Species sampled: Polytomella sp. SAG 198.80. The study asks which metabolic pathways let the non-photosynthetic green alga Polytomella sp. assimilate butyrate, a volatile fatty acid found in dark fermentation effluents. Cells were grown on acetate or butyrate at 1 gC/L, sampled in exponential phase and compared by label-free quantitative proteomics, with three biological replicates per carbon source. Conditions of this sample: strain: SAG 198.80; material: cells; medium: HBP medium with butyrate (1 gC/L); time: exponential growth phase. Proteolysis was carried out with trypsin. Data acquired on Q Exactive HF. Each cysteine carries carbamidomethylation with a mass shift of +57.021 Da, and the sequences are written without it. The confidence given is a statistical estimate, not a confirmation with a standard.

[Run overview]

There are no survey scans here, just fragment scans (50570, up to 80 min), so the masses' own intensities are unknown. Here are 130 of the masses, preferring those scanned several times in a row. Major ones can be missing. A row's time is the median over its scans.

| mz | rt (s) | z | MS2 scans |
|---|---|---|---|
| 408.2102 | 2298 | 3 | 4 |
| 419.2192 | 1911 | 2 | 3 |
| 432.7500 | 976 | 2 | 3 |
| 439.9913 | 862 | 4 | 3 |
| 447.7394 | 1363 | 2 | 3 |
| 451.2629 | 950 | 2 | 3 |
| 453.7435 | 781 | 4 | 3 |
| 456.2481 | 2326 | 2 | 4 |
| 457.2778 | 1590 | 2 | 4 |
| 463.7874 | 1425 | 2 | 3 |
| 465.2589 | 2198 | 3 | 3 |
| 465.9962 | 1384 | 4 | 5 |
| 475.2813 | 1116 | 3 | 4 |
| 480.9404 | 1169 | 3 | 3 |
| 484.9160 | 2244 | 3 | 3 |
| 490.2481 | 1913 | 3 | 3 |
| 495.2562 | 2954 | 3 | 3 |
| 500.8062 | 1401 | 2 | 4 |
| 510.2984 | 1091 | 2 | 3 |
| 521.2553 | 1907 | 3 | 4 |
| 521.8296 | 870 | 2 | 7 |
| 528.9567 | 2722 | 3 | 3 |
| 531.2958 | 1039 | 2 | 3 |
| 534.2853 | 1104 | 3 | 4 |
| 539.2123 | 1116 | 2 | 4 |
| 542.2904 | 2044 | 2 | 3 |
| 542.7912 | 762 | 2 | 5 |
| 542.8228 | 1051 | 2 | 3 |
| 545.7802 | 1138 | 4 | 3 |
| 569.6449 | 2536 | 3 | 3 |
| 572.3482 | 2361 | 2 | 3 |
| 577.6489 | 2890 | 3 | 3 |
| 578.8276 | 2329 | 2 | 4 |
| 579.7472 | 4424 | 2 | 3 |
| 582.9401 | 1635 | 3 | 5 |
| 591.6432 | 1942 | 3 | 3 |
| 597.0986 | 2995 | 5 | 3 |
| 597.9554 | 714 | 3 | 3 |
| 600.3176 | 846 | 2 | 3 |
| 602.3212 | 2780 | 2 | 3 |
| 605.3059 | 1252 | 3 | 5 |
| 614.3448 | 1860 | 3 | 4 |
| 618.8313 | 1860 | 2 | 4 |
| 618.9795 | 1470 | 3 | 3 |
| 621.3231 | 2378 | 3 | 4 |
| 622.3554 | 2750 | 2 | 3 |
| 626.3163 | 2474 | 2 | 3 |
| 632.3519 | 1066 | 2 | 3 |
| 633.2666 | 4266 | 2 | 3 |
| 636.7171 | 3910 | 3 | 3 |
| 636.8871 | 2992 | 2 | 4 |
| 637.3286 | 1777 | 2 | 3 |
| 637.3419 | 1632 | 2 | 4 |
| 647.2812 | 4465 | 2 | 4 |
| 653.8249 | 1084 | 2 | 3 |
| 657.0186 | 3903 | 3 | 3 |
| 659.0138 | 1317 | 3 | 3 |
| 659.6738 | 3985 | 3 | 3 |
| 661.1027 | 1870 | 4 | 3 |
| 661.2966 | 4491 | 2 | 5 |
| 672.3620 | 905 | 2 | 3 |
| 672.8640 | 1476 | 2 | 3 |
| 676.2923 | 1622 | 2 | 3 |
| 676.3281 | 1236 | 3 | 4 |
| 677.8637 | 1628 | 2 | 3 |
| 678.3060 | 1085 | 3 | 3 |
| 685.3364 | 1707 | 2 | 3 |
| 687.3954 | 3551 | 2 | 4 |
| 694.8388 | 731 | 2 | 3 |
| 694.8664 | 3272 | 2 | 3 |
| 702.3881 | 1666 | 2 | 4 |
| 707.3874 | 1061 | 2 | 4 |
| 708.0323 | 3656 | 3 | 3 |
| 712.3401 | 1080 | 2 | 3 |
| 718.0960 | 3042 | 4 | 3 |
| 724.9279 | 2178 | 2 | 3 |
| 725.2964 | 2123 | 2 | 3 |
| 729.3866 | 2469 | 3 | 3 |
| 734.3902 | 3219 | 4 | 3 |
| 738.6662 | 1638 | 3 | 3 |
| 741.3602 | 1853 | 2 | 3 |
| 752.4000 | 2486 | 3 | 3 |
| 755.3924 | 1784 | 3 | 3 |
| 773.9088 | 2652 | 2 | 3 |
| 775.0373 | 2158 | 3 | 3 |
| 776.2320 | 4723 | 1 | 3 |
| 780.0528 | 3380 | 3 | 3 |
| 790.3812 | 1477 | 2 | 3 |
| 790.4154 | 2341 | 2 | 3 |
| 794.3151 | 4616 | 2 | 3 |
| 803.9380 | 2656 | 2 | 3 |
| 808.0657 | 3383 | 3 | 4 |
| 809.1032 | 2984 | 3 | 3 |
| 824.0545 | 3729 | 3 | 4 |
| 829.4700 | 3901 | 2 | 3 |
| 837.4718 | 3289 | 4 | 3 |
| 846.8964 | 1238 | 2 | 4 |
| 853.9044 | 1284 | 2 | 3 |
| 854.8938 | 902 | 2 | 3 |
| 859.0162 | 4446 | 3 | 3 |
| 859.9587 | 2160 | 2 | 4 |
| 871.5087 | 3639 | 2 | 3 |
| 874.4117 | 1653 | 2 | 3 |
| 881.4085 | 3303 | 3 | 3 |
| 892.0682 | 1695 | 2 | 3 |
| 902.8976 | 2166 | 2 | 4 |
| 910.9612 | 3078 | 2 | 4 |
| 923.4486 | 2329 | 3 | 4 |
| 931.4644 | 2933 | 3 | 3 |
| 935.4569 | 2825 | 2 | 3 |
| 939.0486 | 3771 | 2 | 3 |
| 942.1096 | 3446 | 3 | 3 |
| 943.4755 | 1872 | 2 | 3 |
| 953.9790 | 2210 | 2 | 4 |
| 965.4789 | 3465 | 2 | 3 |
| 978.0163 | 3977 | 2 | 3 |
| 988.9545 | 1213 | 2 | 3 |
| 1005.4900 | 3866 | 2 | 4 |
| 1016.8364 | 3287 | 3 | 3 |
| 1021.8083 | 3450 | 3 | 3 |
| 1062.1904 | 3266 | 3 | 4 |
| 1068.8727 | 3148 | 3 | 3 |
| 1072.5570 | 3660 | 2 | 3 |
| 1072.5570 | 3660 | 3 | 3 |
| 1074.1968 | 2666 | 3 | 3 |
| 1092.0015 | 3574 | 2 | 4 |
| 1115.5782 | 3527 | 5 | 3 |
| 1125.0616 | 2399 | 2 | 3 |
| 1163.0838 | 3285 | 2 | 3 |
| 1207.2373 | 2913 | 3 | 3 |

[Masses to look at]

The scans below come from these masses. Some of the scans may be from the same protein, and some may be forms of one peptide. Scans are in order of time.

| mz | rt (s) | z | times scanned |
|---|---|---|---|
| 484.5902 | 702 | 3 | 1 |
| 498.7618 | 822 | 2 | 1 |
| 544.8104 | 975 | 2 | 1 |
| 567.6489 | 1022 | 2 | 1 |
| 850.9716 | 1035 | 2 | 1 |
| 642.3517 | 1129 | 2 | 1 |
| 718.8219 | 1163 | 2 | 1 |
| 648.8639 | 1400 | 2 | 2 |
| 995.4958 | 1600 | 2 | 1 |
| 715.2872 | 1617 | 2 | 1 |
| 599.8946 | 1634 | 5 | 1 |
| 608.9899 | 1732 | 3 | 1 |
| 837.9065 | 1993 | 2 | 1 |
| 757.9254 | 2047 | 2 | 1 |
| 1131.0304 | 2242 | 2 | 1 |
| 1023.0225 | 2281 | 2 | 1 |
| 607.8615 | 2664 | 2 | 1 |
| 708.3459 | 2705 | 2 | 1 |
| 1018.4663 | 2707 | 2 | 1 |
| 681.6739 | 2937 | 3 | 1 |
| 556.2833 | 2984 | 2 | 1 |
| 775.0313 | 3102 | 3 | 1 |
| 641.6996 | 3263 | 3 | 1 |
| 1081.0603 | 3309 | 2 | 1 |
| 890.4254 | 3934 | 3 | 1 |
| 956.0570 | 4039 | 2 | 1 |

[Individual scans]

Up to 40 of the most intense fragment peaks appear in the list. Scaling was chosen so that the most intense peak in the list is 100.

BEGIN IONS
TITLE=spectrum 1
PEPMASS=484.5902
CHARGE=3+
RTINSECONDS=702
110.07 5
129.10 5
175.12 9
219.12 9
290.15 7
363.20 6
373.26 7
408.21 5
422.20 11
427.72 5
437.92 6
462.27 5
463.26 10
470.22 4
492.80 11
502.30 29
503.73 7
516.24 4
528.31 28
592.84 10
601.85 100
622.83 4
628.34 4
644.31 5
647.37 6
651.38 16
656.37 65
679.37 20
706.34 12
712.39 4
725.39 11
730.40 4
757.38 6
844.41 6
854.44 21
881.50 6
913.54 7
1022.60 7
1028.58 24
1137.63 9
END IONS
Likeliest peptide: HANFHVHYVISK
Conf.: good, 90%
Could also be: none close
Fragment matches: 470.22 (b4), 706.34 (b6 +HV), 422.20 (b7 2+ +H), 503.73 (b8 2+ +Y), 129.10 (y1-H2O), 644.31 (b11-H2O 2+), 110.07 (H immonium)

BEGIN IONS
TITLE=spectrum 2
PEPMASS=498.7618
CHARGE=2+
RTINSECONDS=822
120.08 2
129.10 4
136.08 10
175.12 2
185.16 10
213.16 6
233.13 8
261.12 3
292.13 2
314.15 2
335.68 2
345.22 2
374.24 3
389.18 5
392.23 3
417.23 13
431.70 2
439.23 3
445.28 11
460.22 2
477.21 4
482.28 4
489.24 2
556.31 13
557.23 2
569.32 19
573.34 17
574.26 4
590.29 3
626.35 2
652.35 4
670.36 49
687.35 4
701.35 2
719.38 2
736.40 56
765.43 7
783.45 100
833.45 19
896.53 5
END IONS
Likeliest peptide: YPYQANIK
Conf.: firm, 99%
Could also be: none close
Fragment matches: 374.24 (y3 +NIK), 445.28 (y4 +A), 573.34 (y5 +Q), 736.40 (y6 +Y), 833.45 (y7 +P), 417.23 (y7 2+), 261.12 (b2 +YP), 129.10 (y1-H2O), 556.31 (y5-NH3), 719.38 (y6-NH3), 233.13 (a2), 314.15 (int QAN), 389.18 (int PYQ), 460.22 (int PYQA), 477.21 (int YQAN), 574.26 (int PYQAN), 687.35 (int PYQANI), 136.08 (Y immonium)

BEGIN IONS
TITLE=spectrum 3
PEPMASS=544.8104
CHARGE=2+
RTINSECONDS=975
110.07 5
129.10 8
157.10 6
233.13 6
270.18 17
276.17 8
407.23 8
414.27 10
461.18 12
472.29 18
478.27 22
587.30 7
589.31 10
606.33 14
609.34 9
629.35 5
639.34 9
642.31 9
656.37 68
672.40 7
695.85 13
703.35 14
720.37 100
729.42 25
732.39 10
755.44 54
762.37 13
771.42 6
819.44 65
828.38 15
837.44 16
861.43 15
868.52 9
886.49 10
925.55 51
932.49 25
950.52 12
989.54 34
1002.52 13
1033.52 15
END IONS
Likeliest peptide: VGLVNQAM[Oxidation]IK
Conf.: firm, 99%
Could also be: none close
Fragment matches: 407.23 (y3 +M[Oxidation]IK), 478.27 (y4 +A), 606.33 (y5 +Q), 720.37 (y6 +N), 819.44 (y7 +V), 989.54 (y9 +GL), 157.10 (b2 +VG), 270.18 (b3 +L), 414.27 (y4-CH4SO), 589.31 (y5-NH3), 656.37 (y6-CH4SO), 703.35 (y6-NH3), 755.44 (y7-CH4SO), 868.52 (y8-CH4SO), 129.10 (a2), 461.18 (int NQAM[Oxidation])

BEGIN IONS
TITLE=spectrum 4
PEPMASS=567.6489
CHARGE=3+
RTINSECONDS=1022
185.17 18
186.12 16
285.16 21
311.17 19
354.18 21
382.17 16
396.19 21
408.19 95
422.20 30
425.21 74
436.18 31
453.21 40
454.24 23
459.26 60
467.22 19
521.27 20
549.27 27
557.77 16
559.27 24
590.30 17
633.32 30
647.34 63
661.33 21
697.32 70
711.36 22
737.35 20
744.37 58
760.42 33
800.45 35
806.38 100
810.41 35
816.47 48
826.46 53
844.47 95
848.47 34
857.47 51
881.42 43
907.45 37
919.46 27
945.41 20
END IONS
Likeliest peptide: NVIRPYTPISTPNTK
Conf.: good, 90%
Could also be: none close
Fragment matches: 459.26 (y4), 647.34 (y6 +ST), 760.42 (y7 +I), 857.47 (y8 +P), 844.47 (b7), 826.46 (b7-H2O), 186.12 (a2), 816.47 (a7)

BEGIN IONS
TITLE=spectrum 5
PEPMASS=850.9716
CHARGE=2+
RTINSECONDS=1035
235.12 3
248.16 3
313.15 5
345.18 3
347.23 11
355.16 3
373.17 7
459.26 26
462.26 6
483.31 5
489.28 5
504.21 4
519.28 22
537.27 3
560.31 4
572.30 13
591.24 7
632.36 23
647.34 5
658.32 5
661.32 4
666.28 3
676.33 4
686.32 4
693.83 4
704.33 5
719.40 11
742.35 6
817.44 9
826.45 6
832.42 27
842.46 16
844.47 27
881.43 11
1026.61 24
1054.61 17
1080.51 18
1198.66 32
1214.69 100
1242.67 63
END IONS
The same neutral mass as scan 4, at another charge and at about the same time. Shared peaks include that scan's b7, y4 and y6.
Likeliest peptide: NVIRPYTPISTPNTK
Conf.: good, 90%
Could also be: none close
Fragment matches: 248.16 (y2 +TK), 459.26 (y4 +PN), 560.31 (y5 +T), 647.34 (y6 +S), 483.31 (b4), 844.47 (b7 +PYT), 1054.61 (b9 +PI), 1242.67 (b11 +ST), 345.18 (y3-NH3), 826.45 (b7-H2O), 462.26 (b8-H2O 2+), 1026.61 (a9), 1214.69 (a11), 842.46 (precursor-NH3 2+), 313.15 (int TPN), 572.30 (int PYTPI)

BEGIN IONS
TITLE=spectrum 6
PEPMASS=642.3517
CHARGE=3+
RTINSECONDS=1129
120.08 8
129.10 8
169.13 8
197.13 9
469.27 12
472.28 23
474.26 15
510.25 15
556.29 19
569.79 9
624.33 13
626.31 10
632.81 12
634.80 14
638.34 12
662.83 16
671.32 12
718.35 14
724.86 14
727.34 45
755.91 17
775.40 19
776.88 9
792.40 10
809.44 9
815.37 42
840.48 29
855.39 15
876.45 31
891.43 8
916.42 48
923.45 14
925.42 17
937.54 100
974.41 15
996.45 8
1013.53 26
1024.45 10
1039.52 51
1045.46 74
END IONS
Likeliest peptide: FAPVTETNKPPGTIPVEK
Conf.: tentative, 60%
Could also be: none close
Fragment matches: 472.28 (y4), 840.48 (y8), 937.54 (y9 +P), 469.27 (y9 2+), 755.91 (y14 2+), 129.10 (y1-H2O), 120.08 (F immonium)

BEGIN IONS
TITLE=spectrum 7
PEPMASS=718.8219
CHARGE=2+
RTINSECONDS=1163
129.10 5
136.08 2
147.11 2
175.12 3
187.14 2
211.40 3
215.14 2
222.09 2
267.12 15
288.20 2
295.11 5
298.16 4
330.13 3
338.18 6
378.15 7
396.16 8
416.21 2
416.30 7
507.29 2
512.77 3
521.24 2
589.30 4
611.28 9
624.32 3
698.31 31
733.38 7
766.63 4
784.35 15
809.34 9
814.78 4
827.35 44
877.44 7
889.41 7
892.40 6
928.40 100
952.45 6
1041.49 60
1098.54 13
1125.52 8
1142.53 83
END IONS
Likeliest peptide: MYTLTESGSEYR
Conf.: firm, 99%
Could also be: none close
Fragment matches: 175.12 (y1 +R), 338.18 (y2 +Y), 611.28 (y5 +GSE), 698.31 (y6 +S), 827.35 (y7 +E), 928.40 (y8 +T), 1041.49 (y9 +L), 1142.53 (y10 +T), 295.11 (b2 +MY), 396.16 (b3 +T), 809.34 (y7-H2O), 1125.52 (y10-NH3), 378.15 (b3-H2O), 267.12 (a2), 187.14 (int TL-CO), 215.14 (int TL), 136.08 (Y immonium)

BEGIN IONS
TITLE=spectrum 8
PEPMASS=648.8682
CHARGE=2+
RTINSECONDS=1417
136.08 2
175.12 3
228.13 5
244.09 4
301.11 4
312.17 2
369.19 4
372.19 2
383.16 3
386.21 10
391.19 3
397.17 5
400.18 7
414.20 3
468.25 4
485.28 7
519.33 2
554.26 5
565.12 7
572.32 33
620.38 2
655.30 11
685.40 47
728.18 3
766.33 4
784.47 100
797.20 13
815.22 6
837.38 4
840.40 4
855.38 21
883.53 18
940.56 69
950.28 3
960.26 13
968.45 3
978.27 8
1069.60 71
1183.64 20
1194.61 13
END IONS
Likeliest peptide: INEGVVISVGPGR
Conf.: fair, 75%
Could also be: none close
Fragment matches: 175.12 (y1 +R), 386.21 (y4 +GPG), 485.28 (y5 +V), 572.32 (y6 +S), 685.40 (y7 +I), 784.47 (y8 +V), 883.53 (y9 +V), 940.56 (y10 +G), 1069.60 (y11 +E), 1183.64 (y12 +N), 228.13 (b2 +IN), 414.20 (b4 +EG), 312.17 (y3-NH3), 369.19 (y4-NH3), 397.17 (b4-NH3), 244.09 (int NE), 301.11 (int NEG), 400.18 (int NEGV)

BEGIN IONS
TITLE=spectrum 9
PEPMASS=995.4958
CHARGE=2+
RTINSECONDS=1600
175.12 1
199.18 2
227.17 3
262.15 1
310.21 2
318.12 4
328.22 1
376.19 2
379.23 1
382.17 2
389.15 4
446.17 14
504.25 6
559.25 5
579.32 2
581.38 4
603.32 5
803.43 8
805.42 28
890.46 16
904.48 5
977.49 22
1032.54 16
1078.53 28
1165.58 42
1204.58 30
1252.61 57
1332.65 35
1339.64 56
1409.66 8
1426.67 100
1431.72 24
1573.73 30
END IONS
Likeliest peptide: LLTSFSSSSTSSSLVQNSR via the M+2 peak
Conf.: firm, 99%
Could also be: none close
Fragment matches: 175.12 (y1 +R), 262.15 (y2 +S), 376.19 (y3 +N), 504.25 (y4 +Q), 603.32 (y5 +V), 803.43 (y7 +SL), 890.46 (y8 +S), 977.49 (y9 +S), 1078.53 (y10 +T), 1165.58 (y11 +S), 1252.61 (y12 +S), 1339.64 (y13 +S), 1426.67 (y14 +S), 1573.73 (y15 +F), 227.17 (b2 +LL), 328.22 (b3 +T), 1409.66 (y14-NH3), 310.21 (b3-H2O), 805.42 (b8-H2O), 199.18 (a2)

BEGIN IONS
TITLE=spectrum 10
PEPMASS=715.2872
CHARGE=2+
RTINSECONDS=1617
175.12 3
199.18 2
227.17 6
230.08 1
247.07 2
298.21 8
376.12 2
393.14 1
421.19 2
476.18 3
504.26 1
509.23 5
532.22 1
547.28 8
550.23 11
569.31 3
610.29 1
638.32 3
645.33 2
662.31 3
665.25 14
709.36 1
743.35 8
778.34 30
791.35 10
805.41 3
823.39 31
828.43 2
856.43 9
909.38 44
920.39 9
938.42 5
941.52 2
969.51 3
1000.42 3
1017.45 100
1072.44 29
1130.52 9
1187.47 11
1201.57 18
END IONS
Likeliest peptide: GANDYMLDEMDR
Conf.: firm, 99%
Could also be: none close
Fragment matches: 175.12 (y1 +R), 421.19 (y3 +MD), 550.23 (y4 +E), 665.25 (y5 +D), 778.34 (y6 +L), 909.38 (y7 +M), 1072.44 (y8 +Y), 1187.47 (y9 +D), 532.22 (y4-H2O), 376.12 (int DEM), 393.14 (int NDY)

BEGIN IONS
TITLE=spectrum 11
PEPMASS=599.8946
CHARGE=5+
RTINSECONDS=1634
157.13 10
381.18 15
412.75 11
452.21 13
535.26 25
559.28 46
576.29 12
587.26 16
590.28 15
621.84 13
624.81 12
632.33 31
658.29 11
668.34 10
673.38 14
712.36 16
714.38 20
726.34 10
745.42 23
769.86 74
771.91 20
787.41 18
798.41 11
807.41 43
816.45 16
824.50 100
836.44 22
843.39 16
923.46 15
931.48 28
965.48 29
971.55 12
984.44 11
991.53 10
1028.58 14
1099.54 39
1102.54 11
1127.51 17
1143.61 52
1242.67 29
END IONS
Likeliest peptide: SAHYQAQNDATGESKDLAHQGLDLIQGK
Conf.: tentative, 60%
Could also be: none close
Fragment matches: 673.38 (y6), 971.55 (y9 +QGL), 587.26 (b5), 658.29 (b6 +A)

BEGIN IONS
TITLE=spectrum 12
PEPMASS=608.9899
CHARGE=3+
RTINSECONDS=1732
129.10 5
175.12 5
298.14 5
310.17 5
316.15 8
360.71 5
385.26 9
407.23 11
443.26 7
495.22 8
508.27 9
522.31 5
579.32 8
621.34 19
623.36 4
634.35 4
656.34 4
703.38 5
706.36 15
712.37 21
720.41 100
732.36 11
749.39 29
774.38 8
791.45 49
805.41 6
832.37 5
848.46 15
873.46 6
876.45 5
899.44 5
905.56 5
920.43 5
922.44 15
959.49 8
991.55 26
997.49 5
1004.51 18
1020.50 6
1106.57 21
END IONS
Likeliest peptide: KAQVYTNATVQGFLER
Conf.: good, 90%
Could also be: none close
Fragment matches: 175.12 (y1 +R), 621.34 (y5), 749.39 (y6 +Q), 848.46 (y7 +V), 805.41 (b7), 876.45 (b8 +A), 732.36 (y6-NH3), 959.49 (b9-H2O)

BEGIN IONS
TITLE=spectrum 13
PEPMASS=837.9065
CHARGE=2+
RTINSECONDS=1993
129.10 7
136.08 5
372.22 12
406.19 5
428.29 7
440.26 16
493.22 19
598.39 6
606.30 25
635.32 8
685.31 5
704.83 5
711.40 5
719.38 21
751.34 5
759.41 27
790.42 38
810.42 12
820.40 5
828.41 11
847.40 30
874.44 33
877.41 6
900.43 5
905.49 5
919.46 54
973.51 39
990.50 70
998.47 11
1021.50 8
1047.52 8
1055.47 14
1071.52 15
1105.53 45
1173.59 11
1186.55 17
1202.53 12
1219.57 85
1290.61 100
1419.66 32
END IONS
Likeliest peptide: AALEANDAEAILSACR
Conf.: firm, 99%
Could also be: none close
Fragment matches: 406.19 (y3 +ACR), 493.22 (y4 +S), 606.30 (y5 +L), 719.38 (y6 +I), 790.42 (y7 +A), 919.46 (y8 +E), 990.50 (y9 +A), 1105.53 (y10 +D), 1219.57 (y11 +N), 1290.61 (y12 +A), 1419.66 (y13 +E), 685.31 (b7)

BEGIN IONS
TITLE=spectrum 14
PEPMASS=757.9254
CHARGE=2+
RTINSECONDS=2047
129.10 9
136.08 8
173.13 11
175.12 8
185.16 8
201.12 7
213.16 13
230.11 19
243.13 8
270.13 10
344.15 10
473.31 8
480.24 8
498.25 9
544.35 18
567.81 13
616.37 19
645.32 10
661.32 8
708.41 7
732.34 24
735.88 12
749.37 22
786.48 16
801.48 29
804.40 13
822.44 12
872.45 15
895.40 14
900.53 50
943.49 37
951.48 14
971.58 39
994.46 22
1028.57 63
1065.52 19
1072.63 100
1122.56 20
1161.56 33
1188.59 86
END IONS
Likeliest peptide: TQNVTAVSAVANIVK
Conf.: good, 90%
Could also be: none close
Fragment matches: 473.31 (y4), 544.35 (y5 +A), 801.48 (y8 +SAV), 971.58 (y10 +AV), 1072.63 (y11 +T), 230.11 (b2 +TQ), 344.15 (b3 +N), 872.45 (b9), 129.10 (y1-H2O)

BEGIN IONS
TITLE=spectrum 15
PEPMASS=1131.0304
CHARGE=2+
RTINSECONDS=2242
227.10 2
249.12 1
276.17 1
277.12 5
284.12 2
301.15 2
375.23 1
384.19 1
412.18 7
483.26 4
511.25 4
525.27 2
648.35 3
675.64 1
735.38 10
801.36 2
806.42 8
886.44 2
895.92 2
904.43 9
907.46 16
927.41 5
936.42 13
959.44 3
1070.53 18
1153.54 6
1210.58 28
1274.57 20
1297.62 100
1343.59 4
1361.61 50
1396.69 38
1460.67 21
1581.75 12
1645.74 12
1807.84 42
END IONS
Likeliest peptide: FELPEGQVSGM[Oxidation]YTASCLVTR
Conf.: firm, 99%
Could also be: none close
Fragment matches: 276.17 (y2 +TR), 375.23 (y3 +V), 648.35 (y5 +CL), 735.38 (y6 +S), 806.42 (y7 +A), 907.46 (y8 +T), 1070.53 (y9 +Y), 1274.57 (y11 +GM[Oxidation]), 1361.61 (y12 +S), 1460.67 (y13 +V), 1645.74 (y15 +GQ), 936.42 (y17 2+ +PE), 277.12 (b2 +FE), 1210.58 (y11-CH4SO), 1297.62 (y12-CH4SO), 1343.59 (y12-H2O), 904.43 (y17-CH4SO 2+), 927.41 (y17-H2O 2+), 249.12 (a2), 227.10 (int PE), 284.12 (int PEG), 412.18 (int PEGQ), 511.25 (int PEGQV)

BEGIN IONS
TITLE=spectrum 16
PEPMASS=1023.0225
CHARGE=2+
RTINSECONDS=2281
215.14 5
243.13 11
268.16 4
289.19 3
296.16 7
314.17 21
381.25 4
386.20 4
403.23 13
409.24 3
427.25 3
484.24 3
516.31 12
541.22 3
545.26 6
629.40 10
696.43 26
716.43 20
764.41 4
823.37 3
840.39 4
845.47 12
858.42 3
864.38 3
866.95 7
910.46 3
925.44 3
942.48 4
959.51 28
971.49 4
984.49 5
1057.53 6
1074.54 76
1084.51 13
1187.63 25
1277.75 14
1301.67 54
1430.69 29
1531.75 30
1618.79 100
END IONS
Likeliest peptide: ELAISTENIDNESLLNAAK
Conf.: firm, 99%
Could also be: none close
Fragment matches: 289.19 (y3 +AAK), 403.23 (y4 +N), 516.31 (y5 +L), 629.40 (y6 +L), 716.43 (y7 +S), 845.47 (y8 +E), 959.51 (y9 +N), 1074.54 (y10 +D), 1187.63 (y11 +I), 1301.67 (y12 +N), 1531.75 (y14 +TE), 1618.79 (y15 +S), 243.13 (b2 +EL), 314.17 (b3 +A), 427.25 (b4 +I), 858.42 (b8), 386.20 (y4-NH3), 942.48 (y9-NH3), 296.16 (b3-H2O), 409.24 (b4-H2O), 215.14 (a2)

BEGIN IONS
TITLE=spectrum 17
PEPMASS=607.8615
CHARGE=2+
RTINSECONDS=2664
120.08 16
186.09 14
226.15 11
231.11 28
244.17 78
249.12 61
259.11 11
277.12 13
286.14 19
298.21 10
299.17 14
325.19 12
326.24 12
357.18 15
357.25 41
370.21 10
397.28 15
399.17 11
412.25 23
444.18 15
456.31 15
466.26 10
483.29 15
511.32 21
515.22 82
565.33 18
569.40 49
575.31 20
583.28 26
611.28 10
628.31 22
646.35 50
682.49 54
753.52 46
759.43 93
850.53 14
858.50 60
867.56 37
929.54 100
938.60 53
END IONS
Likeliest peptide: EFANALLVLPK
Conf.: firm, 99%
Could also be: none close
Fragment matches: 244.17 (y2 +PK), 357.25 (y3 +L), 456.31 (y4 +V), 569.40 (y5 +L), 682.49 (y6 +L), 753.52 (y7 +A), 867.56 (y8 +N), 938.60 (y9 +A), 277.12 (b2 +EF), 226.15 (y2-H2O), 850.53 (y8-NH3), 259.11 (b2-H2O), 444.18 (b4-H2O), 515.22 (b5-H2O), 628.31 (b6-H2O), 249.12 (a2), 186.09 (int AN), 298.21 (int ALL), 299.17 (int NAL), 326.24 (int LLV), 370.21 (int ANAL), 397.28 (int ALLV), 412.25 (int NALL), 120.08 (F immonium)

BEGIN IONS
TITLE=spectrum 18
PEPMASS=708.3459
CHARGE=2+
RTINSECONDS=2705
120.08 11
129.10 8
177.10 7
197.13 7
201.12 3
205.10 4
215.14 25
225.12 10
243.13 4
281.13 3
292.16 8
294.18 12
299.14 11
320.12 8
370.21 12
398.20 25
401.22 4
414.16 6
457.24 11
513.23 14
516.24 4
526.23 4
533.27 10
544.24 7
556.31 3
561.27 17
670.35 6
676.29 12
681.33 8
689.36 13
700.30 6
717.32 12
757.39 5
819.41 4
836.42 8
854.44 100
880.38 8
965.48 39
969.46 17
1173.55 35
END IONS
Likeliest peptide: ELGFDPSNVYKF
Conf.: firm, 99%
Could also be: none close
Fragment matches: 294.18 (y2 +KF), 457.24 (y3 +Y), 556.31 (y4 +V), 670.35 (y5 +N), 757.39 (y6 +S), 854.44 (y7 +P), 969.46 (y8 +D), 1173.55 (y10 +GF), 243.13 (b2 +EL), 836.42 (y7-H2O), 225.12 (b2-H2O), 544.24 (b5-H2O), 215.14 (a2), 177.10 (int GF-CO), 205.10 (int GF), 281.13 (int PSN-H2O), 292.16 (int YK), 299.14 (int PSN), 320.12 (int GFD), 398.20 (int PSNV), 414.16 (int DPSN), 561.27 (int PSNVY), 689.36 (int PSNVYK), 120.08 (F immonium)

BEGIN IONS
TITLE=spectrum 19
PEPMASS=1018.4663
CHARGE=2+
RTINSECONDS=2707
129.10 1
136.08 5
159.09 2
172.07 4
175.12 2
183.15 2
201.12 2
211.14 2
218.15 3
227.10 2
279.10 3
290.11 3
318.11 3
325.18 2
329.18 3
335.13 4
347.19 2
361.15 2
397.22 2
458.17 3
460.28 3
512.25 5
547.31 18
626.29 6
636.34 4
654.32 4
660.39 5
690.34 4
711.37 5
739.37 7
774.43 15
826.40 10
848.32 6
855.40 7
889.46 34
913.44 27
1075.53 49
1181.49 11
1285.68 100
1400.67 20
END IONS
Likeliest peptide: GNYDADDPIWDNISLEAK
Conf.: firm, 99%
Could also be: none close
Fragment matches: 218.15 (y2 +AK), 347.19 (y3 +E), 460.28 (y4 +L), 547.31 (y5 +S), 660.39 (y6 +I), 774.43 (y7 +N), 889.46 (y8 +D), 1075.53 (y9 +W), 1285.68 (y11 +PI), 172.07 (b2 +GN), 335.13 (b3 +Y), 848.32 (b8), 129.10 (y1-H2O), 201.12 (y2-NH3), 329.18 (y3-H2O), 318.11 (b3-NH3), 183.15 (int PI-CO), 211.14 (int PI), 279.10 (int YD), 397.22 (int PIW), 512.25 (int DPIW), 626.29 (int PIWDN), 136.08 (Y immonium), 159.09 (W immonium)

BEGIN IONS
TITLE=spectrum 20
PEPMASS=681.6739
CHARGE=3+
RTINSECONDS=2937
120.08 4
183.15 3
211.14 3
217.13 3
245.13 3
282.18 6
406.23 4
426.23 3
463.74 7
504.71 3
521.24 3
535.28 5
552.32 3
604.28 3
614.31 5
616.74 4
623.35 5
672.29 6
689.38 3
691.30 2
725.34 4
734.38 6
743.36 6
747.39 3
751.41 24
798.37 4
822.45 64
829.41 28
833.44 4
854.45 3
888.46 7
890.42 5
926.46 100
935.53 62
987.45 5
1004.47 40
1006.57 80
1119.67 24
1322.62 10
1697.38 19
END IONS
Likeliest peptide: GKELADEFNIPFFETSAK
Conf.: good, 90%
Could also be: none close
Fragment matches: 406.23 (y4), 535.28 (y5 +E), 829.41 (y7 +FF), 926.46 (y8 +P), 463.74 (y8 2+), 614.31 (b6), 743.36 (b7 +E), 890.42 (b8 +F), 1004.47 (b9 +N), 725.34 (b7-H2O), 987.45 (b9-NH3), 521.24 (int PFFE), 120.08 (F immonium)

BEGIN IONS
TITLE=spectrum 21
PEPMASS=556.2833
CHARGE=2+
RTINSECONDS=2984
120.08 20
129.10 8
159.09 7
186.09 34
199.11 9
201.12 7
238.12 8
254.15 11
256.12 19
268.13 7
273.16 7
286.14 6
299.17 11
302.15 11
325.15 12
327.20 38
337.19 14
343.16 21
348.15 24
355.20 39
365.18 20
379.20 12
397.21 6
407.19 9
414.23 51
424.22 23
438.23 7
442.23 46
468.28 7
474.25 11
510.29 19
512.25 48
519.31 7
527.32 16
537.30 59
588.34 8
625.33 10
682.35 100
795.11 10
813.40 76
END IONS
Likeliest peptide: ANLMGLFW[Dioxidation]K
Conf.: good, 90%
Could also be: none close
Fragment matches: 365.18 (y2 +W[Dioxidation]K), 512.25 (y3 +F), 625.33 (y4 +L), 682.35 (y5 +G), 813.40 (y6 +M), 186.09 (b2 +AN), 299.17 (b3 +L), 129.10 (y1-H2O), 348.15 (y2-NH3), 302.15 (int LMG), 120.08 (F immonium)

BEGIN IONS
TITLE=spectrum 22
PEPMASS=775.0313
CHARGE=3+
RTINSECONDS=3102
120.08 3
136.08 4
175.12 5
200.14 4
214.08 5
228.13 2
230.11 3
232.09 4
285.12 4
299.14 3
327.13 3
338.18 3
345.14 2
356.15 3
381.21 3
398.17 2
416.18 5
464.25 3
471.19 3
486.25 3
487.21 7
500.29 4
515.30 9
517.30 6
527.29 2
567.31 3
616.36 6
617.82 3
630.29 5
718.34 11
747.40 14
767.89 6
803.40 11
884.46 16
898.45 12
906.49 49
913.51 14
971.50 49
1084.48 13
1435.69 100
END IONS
Likeliest peptide: SGSAADTQAVSDYVSHMVEQLK
Conf.: good, 90%
Could also be: none close
Fragment matches: 517.30 (y4), 616.36 (y5 +V), 747.40 (y6 +M), 884.46 (y7 +H), 971.50 (y8 +S), 486.25 (y8 2+), 1435.69 (y12), 718.34 (y12 2+), 767.89 (y13 2+ +V), 803.40 (y14 2+ +A), 232.09 (b3 +SGS), 214.08 (b3-H2O), 285.12 (b4-H2O), 356.15 (b5-H2O), 471.19 (b6-H2O), 230.11 (int TQ), 345.14 (int DTQ), 416.18 (int ADTQ), 136.08 (Y immonium)

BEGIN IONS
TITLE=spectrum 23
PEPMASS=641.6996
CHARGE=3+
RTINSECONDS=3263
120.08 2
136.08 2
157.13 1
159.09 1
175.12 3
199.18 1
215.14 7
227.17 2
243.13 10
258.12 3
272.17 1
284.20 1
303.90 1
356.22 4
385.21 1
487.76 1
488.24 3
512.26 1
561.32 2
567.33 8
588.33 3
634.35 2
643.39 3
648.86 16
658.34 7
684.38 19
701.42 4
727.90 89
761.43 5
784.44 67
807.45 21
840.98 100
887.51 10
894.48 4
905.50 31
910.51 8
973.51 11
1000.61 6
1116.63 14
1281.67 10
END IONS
Likeliest peptide: LELLSAYGLRPQFFLR
Conf.: firm, 99%
Could also be: none close
Fragment matches: 175.12 (y1 +R), 807.45 (y6), 567.33 (y9 2+ +GLR), 648.86 (y10 2+ +Y), 684.38 (y11 2+ +A), 727.90 (y12 2+ +S), 784.44 (y13 2+ +L), 840.98 (y14 2+ +L), 905.50 (y15 2+ +E), 243.13 (b2 +LE), 356.22 (b3 +L), 1116.63 (b10), 215.14 (a2), 199.18 (int LL-CO), 227.17 (int LL), 120.08 (F immonium), 136.08 (Y immonium)

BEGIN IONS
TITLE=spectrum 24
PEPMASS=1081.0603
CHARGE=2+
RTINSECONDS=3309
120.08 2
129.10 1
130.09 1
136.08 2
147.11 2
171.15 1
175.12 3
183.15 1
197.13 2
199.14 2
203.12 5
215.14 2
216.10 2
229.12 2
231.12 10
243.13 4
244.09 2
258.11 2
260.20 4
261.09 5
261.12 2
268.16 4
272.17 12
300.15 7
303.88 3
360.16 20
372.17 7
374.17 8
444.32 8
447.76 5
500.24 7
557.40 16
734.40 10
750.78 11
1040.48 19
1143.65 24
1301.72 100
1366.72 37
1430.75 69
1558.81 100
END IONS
Likeliest peptide: VMELEGAEGTGTLEADLALLK via the M+1 peak
Conf.: firm, 99%
Could also be: none close
Fragment matches: 147.11 (y1 +K), 260.20 (y2 +L), 444.32 (y4 +AL), 557.40 (y5 +L), 1143.65 (y11), 1301.72 (y13 +GT), 1430.75 (y14 +E), 1558.81 (y16 +GA), 231.12 (b2 +VM), 360.16 (b3 +E), 129.10 (y1-H2O), 130.09 (y1-NH3), 203.12 (a2), 197.13 (int TL-H2O), 215.14 (int TL), 216.10 (int GTG), 229.12 (int DL), 243.13 (int EL), 258.11 (int EGA), 261.09 (int ME), 300.15 (int LEG), 372.17 (int ELE), 374.17 (int MEL)

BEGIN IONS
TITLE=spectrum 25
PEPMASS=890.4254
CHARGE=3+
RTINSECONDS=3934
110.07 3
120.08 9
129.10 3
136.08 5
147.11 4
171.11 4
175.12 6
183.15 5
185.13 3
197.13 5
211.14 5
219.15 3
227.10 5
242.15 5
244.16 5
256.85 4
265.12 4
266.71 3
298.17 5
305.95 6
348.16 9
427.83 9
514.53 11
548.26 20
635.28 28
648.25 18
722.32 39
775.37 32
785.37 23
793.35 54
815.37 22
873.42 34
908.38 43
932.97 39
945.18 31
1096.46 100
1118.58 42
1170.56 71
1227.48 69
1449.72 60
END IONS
Likeliest peptide: AEAEQFVLEALGLAMSTDASSGGCVR
Conf.: good, 90%
Could also be: none close
Fragment matches: 175.12 (y1 +R), 548.26 (y5), 635.28 (y6 +S), 722.32 (y7 +S), 793.35 (y8 +A), 908.38 (y9 +D), 1096.46 (y11 +ST), 1227.48 (y12 +M), 775.37 (b7), 242.15 (int ALG), 120.08 (F immonium)

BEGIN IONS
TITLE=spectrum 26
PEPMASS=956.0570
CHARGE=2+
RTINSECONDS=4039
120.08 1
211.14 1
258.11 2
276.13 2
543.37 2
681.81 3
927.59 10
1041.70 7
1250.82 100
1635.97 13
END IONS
Likeliest peptide: FQAGEQPLLASLLGVVLR
Conf.: tentative, 60%
Could also be: none close
Fragment matches: 927.59 (y9), 1250.82 (y12 +PLL), 1635.97 (y16), 276.13 (b2 +FQ), 211.14 (int PL), 258.11 (int EQ), 120.08 (F immonium)

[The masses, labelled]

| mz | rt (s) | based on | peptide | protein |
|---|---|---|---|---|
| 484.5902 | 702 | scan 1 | HANFHVHYVISK | NADH-cytochrome b5 reductase (A0A7S0ULK4) |
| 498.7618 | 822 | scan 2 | YPYQANIK | NADH-cytochrome b5 reductase (A0A7S0ULK4) |
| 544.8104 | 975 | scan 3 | VGLVNQAM[Oxidation]IK | NADH-cytochrome b5 reductase (A0A7S0ULK4) |
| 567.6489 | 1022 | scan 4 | NVIRPYTPISTPNTK | NADH-cytochrome b5 reductase (A0A7S0ULK4) |
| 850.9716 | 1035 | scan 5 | NVIRPYTPISTPNTK | NADH-cytochrome b5 reductase (A0A7S0ULK4) |
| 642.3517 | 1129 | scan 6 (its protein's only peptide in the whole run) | FAPVTETNKPPGTIPVEK (uncertain) | Uncharacterized protein (A0A7S0UQT8), if the peptide is right (rests on one peptide) |
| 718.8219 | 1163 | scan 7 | MYTLTESGSEYR | proteasome endopeptidase complex (A0A7S0UK46) |
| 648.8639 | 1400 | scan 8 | INEGVVISVGPGR (uncertain) | - |
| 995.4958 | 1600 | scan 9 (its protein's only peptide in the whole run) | LLTSFSSSSTSSSLVQNSR via the M+2 peak | Ribosome biogenesis protein NSA1 (A0A7S0UTP7) (rests on one peptide) |
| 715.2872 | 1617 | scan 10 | GANDYMLDEMDR | T-complex protein 1 subunit alpha (A0A7S0UNY5) |
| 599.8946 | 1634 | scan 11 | SAHYQAQNDATGESKDLAHQGLDLIQGK (uncertain) | T-complex protein 1 subunit alpha (A0A7S0UNY5), if the peptide is right |
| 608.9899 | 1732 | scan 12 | KAQVYTNATVQGFLER | Protein kinase domain-containing protein (A0A7S0YHC5) |
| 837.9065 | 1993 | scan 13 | AALEANDAEAILSACR | Pentacotripeptide-repeat region of PRORP domain-containing protein (A0A7S0UNA9) |
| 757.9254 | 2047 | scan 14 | TQNVTAVSAVANIVK | T-complex protein 1 subunit alpha (A0A7S0UNY5) |
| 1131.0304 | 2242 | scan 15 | FELPEGQVSGM[Oxidation]YTASCLVTR | NADH-cytochrome b5 reductase (A0A7S0ULK4) |
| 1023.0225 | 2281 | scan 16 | ELAISTENIDNESLLNAAK | T-complex protein 1 subunit alpha (A0A7S0UNY5) |
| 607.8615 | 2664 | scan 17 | EFANALLVLPK | T-complex protein 1 subunit alpha (A0A7S0UNY5) |
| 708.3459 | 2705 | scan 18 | ELGFDPSNVYKF | NADH-cytochrome b5 reductase (A0A7S0ULK4) |
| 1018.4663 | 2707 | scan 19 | GNYDADDPIWDNISLEAK | Protein kinase domain-containing protein (A0A7S0YHC5) |
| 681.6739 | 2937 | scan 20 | GKELADEFNIPFFETSAK | Uncharacterized protein (A0A7S0V162) |
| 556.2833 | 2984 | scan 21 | ANLMGLFW[Dioxidation]K | NADH-cytochrome b5 reductase (A0A7S0ULK4) |
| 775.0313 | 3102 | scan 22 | SGSAADTQAVSDYVSHMVEQLK | proteasome endopeptidase complex (A0A7S0UK46) |
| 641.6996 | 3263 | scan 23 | LELLSAYGLRPQFFLR | SET domain-containing protein (A0A7S0YEG9) |
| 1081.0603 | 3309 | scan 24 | VMELEGAEGTGTLEADLALLK via the M+1 peak | SET domain-containing protein (A0A7S0YEG9) |
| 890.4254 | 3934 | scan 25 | AEAEQFVLEALGLAMSTDASSGGCVR | proteasome endopeptidase complex (A0A7S0UK46) |
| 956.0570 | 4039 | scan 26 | FQAGEQPLLASLLGVVLR (uncertain) | Pentacotripeptide-repeat region of PRORP domain-containing protein (A0A7S0UNA9), if the peptide is right |

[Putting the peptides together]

- Scans 1, 2, 3, 4, 5, 15, 18 and 21: 7 peptides of NADH-cytochrome b5 reductase (PPAR00522_LOCUS2090, A0A7S0ULK4, Polytomella parva). These scans cover residues 64-83, 92-106, 143-150, 207-227, 230-239 and 282-293 of its 293 residues.
- Scans 7, 22 and 25: 3 peptides of proteasome endopeptidase complex (PPAR00522_LOCUS1389, A0A7S0UK46, Polytomella parva). These scans cover residues 60-81 and 164-201 of its 227 residues.
- Scans 10, 14, 16 and 17: 4 peptides of T-complex protein 1 subunit alpha (PPAR00522_LOCUS1651, A0A7S0UNY5, Polytomella parva). These scans cover residues 25-39, 141-159, 386-397 and 447-457 of its 550 residues. Scan 11 may belong here too.
- Scans 12 and 19: 2 peptides of Protein kinase domain-containing protein (PPAR00522_LOCUS12280, A0A7S0YHC5, Polytomella parva). These scans cover residues 10-25 and 243-260 of its 420 residues.
- Scans 23 and 24: 2 peptides of SET domain-containing protein (PPAR00522_LOCUS8263, A0A7S0YEG9, Polytomella parva). These scans cover residues 411-426 and 536-556 of its 617 residues.